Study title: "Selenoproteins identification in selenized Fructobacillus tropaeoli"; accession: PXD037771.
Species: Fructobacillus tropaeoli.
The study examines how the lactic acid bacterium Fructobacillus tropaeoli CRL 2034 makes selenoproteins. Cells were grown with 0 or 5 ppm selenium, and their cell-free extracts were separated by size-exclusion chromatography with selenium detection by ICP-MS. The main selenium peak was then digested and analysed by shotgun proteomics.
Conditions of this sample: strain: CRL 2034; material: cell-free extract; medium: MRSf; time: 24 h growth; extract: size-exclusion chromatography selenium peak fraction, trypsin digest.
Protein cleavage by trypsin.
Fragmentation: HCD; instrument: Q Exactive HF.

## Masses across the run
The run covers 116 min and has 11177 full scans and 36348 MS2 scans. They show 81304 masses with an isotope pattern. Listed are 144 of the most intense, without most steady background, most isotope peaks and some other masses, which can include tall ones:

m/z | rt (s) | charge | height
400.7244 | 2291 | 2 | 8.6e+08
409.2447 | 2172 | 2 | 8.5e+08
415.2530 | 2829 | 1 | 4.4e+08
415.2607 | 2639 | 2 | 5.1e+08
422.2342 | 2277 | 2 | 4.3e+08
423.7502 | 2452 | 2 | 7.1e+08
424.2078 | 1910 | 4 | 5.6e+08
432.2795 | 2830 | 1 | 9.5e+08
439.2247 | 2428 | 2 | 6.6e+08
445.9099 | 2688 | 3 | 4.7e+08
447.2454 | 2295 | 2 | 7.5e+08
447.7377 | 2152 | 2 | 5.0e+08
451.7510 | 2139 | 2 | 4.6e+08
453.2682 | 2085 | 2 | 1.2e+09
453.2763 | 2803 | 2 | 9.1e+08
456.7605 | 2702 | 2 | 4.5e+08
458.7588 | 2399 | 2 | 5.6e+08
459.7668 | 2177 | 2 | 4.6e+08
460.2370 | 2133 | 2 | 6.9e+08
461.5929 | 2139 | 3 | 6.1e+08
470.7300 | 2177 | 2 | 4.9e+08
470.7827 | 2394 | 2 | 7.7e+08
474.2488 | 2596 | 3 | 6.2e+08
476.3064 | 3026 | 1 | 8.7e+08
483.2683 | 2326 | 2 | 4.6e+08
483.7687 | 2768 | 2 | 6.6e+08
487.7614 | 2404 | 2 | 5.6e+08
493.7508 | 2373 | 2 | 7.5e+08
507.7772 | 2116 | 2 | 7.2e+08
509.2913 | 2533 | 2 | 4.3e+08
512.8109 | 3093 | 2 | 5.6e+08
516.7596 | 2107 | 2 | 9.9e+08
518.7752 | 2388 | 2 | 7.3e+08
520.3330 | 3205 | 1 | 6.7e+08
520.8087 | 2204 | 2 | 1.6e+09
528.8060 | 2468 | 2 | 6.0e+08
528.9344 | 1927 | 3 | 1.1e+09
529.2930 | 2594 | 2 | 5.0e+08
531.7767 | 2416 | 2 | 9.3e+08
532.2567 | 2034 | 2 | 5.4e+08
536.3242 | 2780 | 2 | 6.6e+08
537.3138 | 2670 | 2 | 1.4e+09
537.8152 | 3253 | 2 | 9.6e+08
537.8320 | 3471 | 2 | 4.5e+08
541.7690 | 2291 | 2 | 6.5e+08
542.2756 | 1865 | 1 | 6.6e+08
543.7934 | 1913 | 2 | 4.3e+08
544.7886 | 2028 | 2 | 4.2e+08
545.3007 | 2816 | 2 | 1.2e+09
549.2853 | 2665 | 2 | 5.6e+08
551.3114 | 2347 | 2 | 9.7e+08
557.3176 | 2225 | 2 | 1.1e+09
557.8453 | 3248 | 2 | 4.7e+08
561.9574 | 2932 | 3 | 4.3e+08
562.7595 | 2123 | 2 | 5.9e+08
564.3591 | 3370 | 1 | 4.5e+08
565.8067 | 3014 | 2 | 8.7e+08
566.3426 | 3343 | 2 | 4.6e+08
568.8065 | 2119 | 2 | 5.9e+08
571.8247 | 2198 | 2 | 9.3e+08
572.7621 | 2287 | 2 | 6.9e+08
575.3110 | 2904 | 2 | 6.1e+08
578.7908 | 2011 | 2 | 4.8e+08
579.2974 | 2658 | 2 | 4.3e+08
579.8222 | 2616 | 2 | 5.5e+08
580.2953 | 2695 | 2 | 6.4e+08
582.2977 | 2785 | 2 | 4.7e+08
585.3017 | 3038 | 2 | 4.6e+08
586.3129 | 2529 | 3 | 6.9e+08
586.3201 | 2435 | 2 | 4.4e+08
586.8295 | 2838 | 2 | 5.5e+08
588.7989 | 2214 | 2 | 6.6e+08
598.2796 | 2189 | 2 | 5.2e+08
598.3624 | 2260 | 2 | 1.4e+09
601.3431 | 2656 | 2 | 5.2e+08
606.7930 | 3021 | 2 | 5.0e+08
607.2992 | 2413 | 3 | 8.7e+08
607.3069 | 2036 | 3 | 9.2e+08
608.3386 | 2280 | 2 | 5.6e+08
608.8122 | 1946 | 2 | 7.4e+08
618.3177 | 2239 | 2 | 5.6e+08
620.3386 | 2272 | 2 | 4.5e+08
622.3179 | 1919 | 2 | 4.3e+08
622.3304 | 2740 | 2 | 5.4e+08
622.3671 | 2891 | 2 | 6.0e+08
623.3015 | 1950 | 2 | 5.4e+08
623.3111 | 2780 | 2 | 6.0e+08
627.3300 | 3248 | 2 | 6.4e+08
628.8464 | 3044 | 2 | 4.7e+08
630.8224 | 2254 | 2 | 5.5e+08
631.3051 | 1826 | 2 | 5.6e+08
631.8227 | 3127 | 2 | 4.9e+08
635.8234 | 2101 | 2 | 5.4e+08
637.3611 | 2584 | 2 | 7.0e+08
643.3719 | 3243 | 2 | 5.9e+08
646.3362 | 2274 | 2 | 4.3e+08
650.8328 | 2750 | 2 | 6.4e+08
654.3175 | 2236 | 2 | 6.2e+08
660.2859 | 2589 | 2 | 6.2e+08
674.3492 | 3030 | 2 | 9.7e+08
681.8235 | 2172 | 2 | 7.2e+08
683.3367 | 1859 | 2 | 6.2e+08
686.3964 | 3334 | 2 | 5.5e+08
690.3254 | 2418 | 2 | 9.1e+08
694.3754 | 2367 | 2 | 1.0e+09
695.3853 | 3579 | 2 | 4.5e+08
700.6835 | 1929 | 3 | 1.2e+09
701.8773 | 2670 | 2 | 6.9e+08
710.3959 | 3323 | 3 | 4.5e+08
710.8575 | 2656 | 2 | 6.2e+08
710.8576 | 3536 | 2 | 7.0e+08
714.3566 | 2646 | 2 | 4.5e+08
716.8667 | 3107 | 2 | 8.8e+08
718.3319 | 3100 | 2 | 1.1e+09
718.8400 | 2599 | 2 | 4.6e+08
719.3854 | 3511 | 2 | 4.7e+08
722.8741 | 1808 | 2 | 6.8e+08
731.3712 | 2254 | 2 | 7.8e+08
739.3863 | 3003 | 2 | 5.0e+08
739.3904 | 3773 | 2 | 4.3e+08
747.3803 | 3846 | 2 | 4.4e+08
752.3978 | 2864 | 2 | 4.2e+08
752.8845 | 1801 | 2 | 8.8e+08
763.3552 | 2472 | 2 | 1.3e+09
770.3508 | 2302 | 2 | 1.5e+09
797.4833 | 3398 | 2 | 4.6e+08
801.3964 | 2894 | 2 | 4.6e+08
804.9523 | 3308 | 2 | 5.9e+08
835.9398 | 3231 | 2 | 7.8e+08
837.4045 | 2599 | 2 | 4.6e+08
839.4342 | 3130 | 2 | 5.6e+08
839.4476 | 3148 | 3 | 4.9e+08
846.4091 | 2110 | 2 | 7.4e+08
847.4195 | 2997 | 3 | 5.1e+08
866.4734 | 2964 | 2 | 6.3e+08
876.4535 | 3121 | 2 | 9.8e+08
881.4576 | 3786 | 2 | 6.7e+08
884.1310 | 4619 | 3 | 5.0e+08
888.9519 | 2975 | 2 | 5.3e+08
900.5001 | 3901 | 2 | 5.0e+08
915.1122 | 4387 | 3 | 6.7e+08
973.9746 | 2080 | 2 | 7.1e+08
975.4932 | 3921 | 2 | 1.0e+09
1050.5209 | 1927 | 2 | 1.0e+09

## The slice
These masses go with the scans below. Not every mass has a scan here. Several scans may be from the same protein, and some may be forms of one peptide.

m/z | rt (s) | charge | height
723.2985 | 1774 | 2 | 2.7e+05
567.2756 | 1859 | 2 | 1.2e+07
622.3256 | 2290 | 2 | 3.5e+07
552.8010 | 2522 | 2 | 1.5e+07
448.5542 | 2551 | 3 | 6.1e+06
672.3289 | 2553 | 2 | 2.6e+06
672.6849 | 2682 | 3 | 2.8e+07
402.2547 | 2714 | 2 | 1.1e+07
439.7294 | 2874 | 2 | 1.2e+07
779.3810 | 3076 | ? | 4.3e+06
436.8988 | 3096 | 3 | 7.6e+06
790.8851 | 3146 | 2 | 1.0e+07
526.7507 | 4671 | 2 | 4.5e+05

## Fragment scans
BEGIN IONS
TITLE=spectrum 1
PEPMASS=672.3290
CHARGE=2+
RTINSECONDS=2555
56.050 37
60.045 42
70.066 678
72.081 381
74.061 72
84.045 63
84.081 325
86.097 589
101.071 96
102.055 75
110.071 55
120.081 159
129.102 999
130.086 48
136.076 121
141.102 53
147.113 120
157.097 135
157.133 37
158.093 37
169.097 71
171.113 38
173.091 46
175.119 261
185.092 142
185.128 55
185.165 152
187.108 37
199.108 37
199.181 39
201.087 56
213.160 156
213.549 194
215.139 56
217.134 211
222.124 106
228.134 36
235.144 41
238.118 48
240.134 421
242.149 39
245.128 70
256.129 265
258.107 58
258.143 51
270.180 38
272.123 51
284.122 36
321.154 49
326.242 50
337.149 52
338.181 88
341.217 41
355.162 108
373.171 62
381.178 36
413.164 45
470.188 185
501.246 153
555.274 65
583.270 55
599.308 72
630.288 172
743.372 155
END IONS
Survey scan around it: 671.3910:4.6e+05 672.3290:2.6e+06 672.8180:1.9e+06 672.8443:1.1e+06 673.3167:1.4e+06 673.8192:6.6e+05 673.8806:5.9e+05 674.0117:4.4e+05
Fragment annotation: Imm-E-H2O (84.045); Imm-K-NH3 (84.081); Imm-L/I (86.097); a1 (102.055); Imm-Y (136.076); y1-NH3 (158.093); y1 (175.119); b2-H2O (240.134); b2 (258.143); y2-NH3 (321.154); y2 (338.181); b3-H2O (355.162); b3 (373.171); b4-H2O (470.188); y3 (501.246); b5-H2O (583.270); y4 (630.288); y5 (743.372)
Interpretation: EKDDILEYYR
Confidence: 0.99

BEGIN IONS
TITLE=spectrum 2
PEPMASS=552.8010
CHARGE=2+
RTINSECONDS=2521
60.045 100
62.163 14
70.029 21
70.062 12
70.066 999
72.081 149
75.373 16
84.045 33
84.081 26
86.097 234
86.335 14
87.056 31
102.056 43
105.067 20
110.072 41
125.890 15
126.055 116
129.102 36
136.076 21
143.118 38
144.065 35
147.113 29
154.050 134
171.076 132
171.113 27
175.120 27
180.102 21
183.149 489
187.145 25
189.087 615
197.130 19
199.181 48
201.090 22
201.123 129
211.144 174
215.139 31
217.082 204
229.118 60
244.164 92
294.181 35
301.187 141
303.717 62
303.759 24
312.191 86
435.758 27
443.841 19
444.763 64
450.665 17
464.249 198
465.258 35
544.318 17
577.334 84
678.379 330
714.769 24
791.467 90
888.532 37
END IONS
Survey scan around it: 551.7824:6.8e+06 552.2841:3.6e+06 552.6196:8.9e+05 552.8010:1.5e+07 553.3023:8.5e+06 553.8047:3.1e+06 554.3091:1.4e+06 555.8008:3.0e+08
Fragment annotation: a1 (60.045); Imm-P (70.066); Imm-E-H2O (84.045); Imm-K-NH3 (84.081); Imm-L/I (86.097); Imm-E (102.056); y1-H2O (129.102); Imm-Y (136.076); y1 (147.113); internal-PL-CO (183.149); internal-LT-CO (187.145); a2 (189.087); internal-LT-H2O (197.130); internal-PL (211.144); internal-LT (215.139); b2 (217.082); y2 (244.164); internal-PLT-H2O (294.181); y3 (301.187); internal-PLT (312.191); y8-H2O^2+ (435.758); y8^2+ (444.763); y4 (464.249); y5 (577.334); y6 (678.379); y7 (791.467)
Interpretation: SEPLTIYGPK
Confidence: 0.99

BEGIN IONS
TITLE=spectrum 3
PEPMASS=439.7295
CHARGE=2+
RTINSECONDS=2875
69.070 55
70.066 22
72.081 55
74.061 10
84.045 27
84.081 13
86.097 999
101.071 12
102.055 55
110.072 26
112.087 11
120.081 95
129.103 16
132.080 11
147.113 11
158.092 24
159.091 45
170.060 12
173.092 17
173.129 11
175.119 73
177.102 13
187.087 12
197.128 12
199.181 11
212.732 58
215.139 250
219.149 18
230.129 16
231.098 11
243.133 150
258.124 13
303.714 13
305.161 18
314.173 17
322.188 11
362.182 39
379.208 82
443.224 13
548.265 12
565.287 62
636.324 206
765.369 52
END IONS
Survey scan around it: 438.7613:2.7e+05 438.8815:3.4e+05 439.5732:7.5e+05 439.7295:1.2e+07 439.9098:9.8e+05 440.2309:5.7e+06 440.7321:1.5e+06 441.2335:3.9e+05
Fragment annotation: Imm-E-H2O (84.045); Imm-L/I (86.097); Imm-E (102.055); Imm-R-NH3 (112.087); Imm-F (120.081); y1-NH3 (158.092); Imm-W (159.091); y1 (175.119); a2 (215.139); internal-AW-CO (230.129); b2 (243.133); internal-AW (258.124); y2-NH3 (305.161); b3 (314.173); y2 (322.188); y3-NH3 (362.182); y3 (379.208); y4-NH3 (548.265); y4 (565.287); y5 (636.324); y6 (765.369)
Interpretation: IEAWGFR
Confidence: 0.99

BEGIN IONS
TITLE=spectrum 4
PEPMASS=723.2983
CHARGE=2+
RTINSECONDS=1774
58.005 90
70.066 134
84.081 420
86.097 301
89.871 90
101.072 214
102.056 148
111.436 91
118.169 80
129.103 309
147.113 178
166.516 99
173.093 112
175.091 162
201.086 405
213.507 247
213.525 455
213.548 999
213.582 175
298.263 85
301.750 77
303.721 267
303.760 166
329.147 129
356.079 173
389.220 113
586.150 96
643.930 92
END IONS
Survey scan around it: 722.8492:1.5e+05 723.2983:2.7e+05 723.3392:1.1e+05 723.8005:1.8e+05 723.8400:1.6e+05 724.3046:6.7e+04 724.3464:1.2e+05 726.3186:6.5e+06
Fragment annotation: no assignments
Interpretation: unidentified

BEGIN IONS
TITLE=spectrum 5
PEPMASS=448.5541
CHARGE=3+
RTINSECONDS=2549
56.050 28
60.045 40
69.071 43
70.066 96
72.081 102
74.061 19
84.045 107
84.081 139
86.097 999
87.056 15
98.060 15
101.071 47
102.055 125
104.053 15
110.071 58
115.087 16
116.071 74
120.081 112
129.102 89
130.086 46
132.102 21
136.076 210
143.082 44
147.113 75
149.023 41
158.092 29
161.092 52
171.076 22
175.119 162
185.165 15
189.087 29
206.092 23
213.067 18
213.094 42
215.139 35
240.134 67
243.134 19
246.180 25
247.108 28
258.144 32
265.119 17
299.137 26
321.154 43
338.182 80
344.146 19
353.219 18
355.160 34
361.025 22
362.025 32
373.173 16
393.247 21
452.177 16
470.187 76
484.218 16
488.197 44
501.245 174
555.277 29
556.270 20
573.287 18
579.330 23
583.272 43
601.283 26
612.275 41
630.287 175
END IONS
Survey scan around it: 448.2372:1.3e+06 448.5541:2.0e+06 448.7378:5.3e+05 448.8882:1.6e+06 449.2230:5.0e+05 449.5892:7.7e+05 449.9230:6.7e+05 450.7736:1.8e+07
Same neutral mass as scan 1, at another charge and at about the same time. The peaks in common include that scan's b2, b3, y1, y2, y3 and y4.
Fragment annotation: Imm-E-H2O (84.045); Imm-K-NH3 (84.081); Imm-L/I (86.097); a1 (102.055); Imm-Y (136.076); y1-NH3 (158.092); y1 (175.119); internal-LE-CO (215.139); b2-H2O (240.134); internal-LE (243.134); b2 (258.144); y2-NH3 (321.154); y2 (338.182); internal-DDI (344.146); b3-H2O (355.160); b3 (373.173); b4-H2O (470.187); y3-NH3 (484.218); b4 (488.197); y3 (501.245); a5 (573.287); b5-H2O (583.272); b5 (601.283); y4-H2O (612.275); y4 (630.287)
Interpretation: EKDDILEYYR
Confidence: 0.99

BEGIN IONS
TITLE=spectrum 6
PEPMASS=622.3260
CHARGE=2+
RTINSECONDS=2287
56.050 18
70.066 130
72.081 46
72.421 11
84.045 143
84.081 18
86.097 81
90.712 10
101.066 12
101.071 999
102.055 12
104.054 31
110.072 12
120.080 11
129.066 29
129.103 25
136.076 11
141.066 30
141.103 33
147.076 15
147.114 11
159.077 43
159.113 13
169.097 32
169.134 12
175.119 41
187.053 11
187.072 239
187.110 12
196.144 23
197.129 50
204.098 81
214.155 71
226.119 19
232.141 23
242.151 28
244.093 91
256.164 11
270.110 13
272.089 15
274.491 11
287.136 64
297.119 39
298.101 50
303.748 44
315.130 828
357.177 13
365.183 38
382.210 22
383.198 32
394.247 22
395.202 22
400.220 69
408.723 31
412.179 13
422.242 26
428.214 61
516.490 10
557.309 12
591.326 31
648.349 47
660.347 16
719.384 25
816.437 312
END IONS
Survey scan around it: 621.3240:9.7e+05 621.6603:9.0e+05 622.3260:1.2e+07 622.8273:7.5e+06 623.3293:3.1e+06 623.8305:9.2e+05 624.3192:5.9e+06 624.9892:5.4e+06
Fragment annotation: Imm-P (70.066); Imm-V (72.081); Imm-Q-NH3 (84.045); Imm-L/I (86.097); Imm-Q (101.071); internal-AG (129.066); Imm-Y (136.076); internal-PA-CO (141.103); a2 (159.077); internal-PA (169.097); internal-PV-CO (169.134); y1 (175.119); b2 (187.072); internal-PV (197.129); internal-QI-CO (214.155); internal-PAG (226.119); y2 (232.141); internal-QI (242.151); internal-DQ (244.093); a3 (287.136); b3-H2O (297.119); b3-NH3 (298.101); b3 (315.130); internal-DQI (357.177); y3 (395.202); a4 (400.220); y8^2+ (408.723); internal-PAGPV (422.242); b4 (428.214); y5 (591.326); y6 (648.349); y7 (719.384); y8 (816.437)
Interpretation: ADQIPAGPVYGR
Confidence: 0.99

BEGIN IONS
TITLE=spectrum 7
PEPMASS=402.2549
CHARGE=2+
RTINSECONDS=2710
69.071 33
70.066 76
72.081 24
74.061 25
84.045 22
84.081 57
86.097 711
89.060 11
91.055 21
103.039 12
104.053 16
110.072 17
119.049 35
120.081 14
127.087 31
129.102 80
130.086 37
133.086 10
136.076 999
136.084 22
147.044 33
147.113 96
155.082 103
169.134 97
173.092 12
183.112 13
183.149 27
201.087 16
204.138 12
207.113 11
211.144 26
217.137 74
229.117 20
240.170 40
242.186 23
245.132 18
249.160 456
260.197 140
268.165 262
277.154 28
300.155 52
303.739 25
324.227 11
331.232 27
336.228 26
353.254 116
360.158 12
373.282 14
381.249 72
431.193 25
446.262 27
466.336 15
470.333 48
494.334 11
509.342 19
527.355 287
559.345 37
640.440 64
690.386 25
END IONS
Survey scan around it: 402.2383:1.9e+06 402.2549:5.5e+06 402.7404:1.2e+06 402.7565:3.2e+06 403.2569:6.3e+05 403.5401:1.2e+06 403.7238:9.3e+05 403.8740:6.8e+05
Fragment annotation: Imm-P (70.066); Imm-K-NH3 (84.081); Imm-L/I (86.097); internal-GP-CO (127.087); y1-H2O (129.102); y1-NH3 (130.086); Imm-Y (136.076); y1 (147.113); internal-GP (155.082); internal-PL-CO (183.149); internal-PL (211.144); y2-H2O (242.186); a2 (249.160); y2 (260.197); internal-IGP (268.165); b2 (277.154); internal-PLL (324.227); y3 (373.282); internal-IGPL (381.249); y4 (470.333); y5 (527.355); y6 (640.440)
Interpretation: YIGPLLK
Confidence: 0.99

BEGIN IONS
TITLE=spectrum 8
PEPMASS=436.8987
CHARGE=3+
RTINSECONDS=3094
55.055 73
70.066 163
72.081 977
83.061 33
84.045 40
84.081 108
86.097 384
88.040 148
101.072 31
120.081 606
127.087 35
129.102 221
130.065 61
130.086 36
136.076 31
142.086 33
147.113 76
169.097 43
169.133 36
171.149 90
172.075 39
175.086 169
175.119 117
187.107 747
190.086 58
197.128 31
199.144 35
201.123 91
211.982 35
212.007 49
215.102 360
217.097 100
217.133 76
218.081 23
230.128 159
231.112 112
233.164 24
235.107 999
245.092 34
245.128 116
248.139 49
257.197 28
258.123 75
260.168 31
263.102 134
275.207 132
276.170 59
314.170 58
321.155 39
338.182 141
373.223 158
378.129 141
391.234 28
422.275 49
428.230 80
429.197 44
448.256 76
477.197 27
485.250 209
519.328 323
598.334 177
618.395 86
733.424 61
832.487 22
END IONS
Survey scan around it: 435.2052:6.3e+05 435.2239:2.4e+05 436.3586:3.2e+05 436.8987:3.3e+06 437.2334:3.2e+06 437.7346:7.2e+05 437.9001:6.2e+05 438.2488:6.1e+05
Fragment annotation: Imm-P (70.066); Imm-V (72.081); Imm-K-NH3 (84.081); a1 (88.040); Imm-F (120.081); y1-H2O (129.102); y1-NH3 (130.086); y1 (147.113); internal-VP-CO (169.133); internal-VV-CO (171.149); internal-DV-CO (187.107); internal-VP (197.128); internal-VV (199.144); internal-DV (215.102); internal-PF-CO (217.133); a2 (235.107); b2-H2O (245.092); internal-PF (245.128); y2-H2O (257.197); y4^2+ (260.168); b2 (263.102); y2 (275.207); internal-FK (276.170); internal-DVV (314.170); internal-PFK (373.223); b3 (378.129); y3 (422.275); internal-DVVD (429.197); b4 (477.197); y4 (519.328); y5 (618.395); y6 (733.424); y7 (832.487)
Interpretation: DFDVVDVPFKK
Confidence: 0.99

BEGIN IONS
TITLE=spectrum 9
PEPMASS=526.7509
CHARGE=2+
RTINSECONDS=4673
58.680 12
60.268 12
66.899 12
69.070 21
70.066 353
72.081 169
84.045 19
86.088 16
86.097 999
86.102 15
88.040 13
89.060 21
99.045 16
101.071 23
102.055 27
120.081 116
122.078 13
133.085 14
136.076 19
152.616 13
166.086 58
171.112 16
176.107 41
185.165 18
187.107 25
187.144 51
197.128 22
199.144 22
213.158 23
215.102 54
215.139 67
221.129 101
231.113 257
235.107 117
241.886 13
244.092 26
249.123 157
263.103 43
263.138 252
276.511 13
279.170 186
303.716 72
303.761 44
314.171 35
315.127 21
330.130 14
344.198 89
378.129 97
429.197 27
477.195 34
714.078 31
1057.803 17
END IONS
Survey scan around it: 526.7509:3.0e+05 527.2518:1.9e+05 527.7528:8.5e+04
Compared with scan 8, this peptide measures about 256.19 Da lighter. Recurring here: scan 8's b2, b3 and b4. Moved by the same mass: that scan's y3 to 166.086 (y1 here), y4 to 263.138 (y2 here).
Fragment annotation: Imm-P (70.066); Imm-V (72.081); a1 (88.040); Imm-F (120.081); y1 (166.086); a2 (235.107); b2 (263.103); y2 (263.138); internal-DVV (314.171); y3-H2O (344.198); b3 (378.129); internal-DVVD (429.197); b4 (477.195)
Interpretation: DFDVVDVPF
Confidence: 0.98

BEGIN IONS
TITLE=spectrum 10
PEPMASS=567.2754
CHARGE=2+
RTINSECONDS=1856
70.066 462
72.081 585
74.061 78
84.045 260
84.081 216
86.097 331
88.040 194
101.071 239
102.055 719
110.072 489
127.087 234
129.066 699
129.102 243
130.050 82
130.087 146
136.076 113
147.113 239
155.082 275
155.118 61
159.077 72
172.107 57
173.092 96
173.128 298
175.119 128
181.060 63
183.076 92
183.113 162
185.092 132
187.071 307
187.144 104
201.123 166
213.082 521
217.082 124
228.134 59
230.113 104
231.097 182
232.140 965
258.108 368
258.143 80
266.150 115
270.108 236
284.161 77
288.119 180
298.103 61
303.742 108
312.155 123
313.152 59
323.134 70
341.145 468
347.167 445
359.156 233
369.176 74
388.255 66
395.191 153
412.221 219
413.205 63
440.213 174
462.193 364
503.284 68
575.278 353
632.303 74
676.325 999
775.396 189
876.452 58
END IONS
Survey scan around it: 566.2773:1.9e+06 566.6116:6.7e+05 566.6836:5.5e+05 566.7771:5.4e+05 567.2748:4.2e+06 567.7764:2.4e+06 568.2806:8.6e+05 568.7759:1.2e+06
Fragment annotation: Imm-V (72.081); Imm-T (74.061); Imm-E-H2O (84.045); Imm-L/I (86.097); Imm-D (88.040); a2 (101.071); Imm-E (102.055); b2 (129.066); internal-GE-CO (159.077); internal-TV-CO (173.128); y1 (175.119); internal-TV-H2O (183.113); internal-GE (187.071); internal-TV (201.123); a3 (230.113); internal-ET (231.097); y2 (232.140); b3 (258.108); internal-GET-H2O (270.108); internal-GET (288.119); b4-H2O (341.145); y3 (347.167); b4 (359.156); b5-H2O (440.213); y4 (462.193); y5 (575.278); y6 (676.325); y7 (775.396)
Interpretation: AGETVTLDDGR
Confidence: 0.99

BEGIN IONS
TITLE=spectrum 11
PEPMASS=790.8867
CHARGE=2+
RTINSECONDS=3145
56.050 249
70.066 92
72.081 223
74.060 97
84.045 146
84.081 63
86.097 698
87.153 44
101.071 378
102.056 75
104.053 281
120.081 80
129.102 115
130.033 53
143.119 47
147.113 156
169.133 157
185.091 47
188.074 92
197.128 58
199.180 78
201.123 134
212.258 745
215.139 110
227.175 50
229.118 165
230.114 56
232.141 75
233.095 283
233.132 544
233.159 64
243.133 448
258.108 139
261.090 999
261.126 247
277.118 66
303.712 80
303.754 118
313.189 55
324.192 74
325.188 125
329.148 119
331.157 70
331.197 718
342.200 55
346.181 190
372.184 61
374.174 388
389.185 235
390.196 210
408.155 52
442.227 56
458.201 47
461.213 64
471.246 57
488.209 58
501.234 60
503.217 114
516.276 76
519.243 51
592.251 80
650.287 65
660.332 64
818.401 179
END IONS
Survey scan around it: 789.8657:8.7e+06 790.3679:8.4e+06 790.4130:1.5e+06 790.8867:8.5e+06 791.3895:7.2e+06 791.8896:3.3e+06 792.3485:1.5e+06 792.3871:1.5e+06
Fragment annotation: Imm-P (70.066); Imm-T (74.060); Imm-E-H2O (84.045); Imm-K-NH3 (84.081); Imm-L/I (86.097); Imm-Q (101.071); Imm-E (102.056); Imm-M (104.053); Imm-F (120.081); y1-H2O (129.102); y1 (147.113); internal-PS (185.091); internal-EL-CO (215.139); a2 (233.095); internal-EL (243.133); b2 (261.090); internal-EF (277.118); y3-H2O (313.189); y3 (331.197); a3 (346.181); y8-H2O^2+ (372.184); b3 (374.174); y4-NH3 (442.227); b4 (503.217); y5 (516.276); internal-ELEF (519.243); b5 (650.287); y7 (660.332); y9 (818.401)
Interpretation: MELEFLGTGSGQPSK
Confidence: 0.99

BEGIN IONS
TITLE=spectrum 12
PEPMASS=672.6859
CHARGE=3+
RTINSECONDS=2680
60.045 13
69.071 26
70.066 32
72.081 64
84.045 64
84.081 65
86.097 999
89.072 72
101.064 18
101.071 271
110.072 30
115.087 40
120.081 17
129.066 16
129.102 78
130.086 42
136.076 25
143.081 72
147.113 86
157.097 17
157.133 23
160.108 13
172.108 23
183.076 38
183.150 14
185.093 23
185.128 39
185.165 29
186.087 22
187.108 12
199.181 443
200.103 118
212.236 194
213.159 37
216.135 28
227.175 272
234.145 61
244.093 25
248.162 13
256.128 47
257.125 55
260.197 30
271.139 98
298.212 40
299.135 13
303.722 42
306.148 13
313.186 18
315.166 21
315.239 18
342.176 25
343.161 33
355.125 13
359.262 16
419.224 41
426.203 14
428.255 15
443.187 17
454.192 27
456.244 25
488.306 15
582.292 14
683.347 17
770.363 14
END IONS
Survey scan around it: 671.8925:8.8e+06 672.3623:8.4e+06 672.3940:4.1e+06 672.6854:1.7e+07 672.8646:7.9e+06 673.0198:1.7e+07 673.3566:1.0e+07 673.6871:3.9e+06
Fragment annotation: Imm-S (60.045); Imm-V (72.081); Imm-E-H2O (84.045); Imm-K-NH3 (84.081); Imm-L/I (86.097); Imm-Q (101.071); Imm-H (110.072); internal-GA (129.066); y1-H2O (129.102); y1-NH3 (130.086); Imm-Y (136.076); y1 (147.113); internal-LA-CO (157.133); internal-AQ-CO (172.108); internal-LA (185.128); internal-VL-CO (185.165); internal-QG (186.087); a2 (199.181); internal-AQ (200.103); internal-VL (213.159); y2-H2O (216.135); b2 (227.175); y2 (234.145); internal-GAD (244.093); internal-AQG (257.125); b3 (298.212); internal-LAQ (313.186); y6^2+ (342.176); internal-GADV (343.161); y4 (419.224); y5 (582.292); y6 (683.347); y7 (770.363)
Interpretation: ILAQGADVLVHESTYGQSK
Confidence: 0.90

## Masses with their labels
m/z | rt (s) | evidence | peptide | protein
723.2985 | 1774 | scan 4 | no label | -
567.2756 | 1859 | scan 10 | AGETVTLDDGR | rnz
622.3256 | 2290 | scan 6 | ADQIPAGPVYGR | rnz
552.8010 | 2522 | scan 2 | SEPLTIYGPK | rnz
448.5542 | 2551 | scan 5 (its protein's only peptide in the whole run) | EKDDILEYYR | Integral membrane protein (A0A3F3H9S8) (rests on one peptide)
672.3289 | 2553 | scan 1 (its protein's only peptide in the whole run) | EKDDILEYYR | Integral membrane protein (A0A3F3H9S8) (rests on one peptide)
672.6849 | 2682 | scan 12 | ILAQGADVLVHESTYGQSK | rnz
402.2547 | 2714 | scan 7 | YIGPLLK | rnz
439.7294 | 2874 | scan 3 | IEAWGFR | rnz
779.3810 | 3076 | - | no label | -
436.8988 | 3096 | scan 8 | DFDVVDVPFKK | rnz
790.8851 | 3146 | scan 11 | MELEFLGTGSGQPSK | rnz
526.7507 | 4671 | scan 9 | DFDVVDVPF | rnz

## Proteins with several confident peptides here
- Scans 2, 3, 6, 7, 8, 9, 10, 11 and 12: 9 peptides of Ribonuclease Z (rnz, A0A3F3GYU5). These scans cover residues 1-15, 87-96, 144-150, 167-178, 181-191, 222-240, 278-284 and 302-312 of its 318 residues.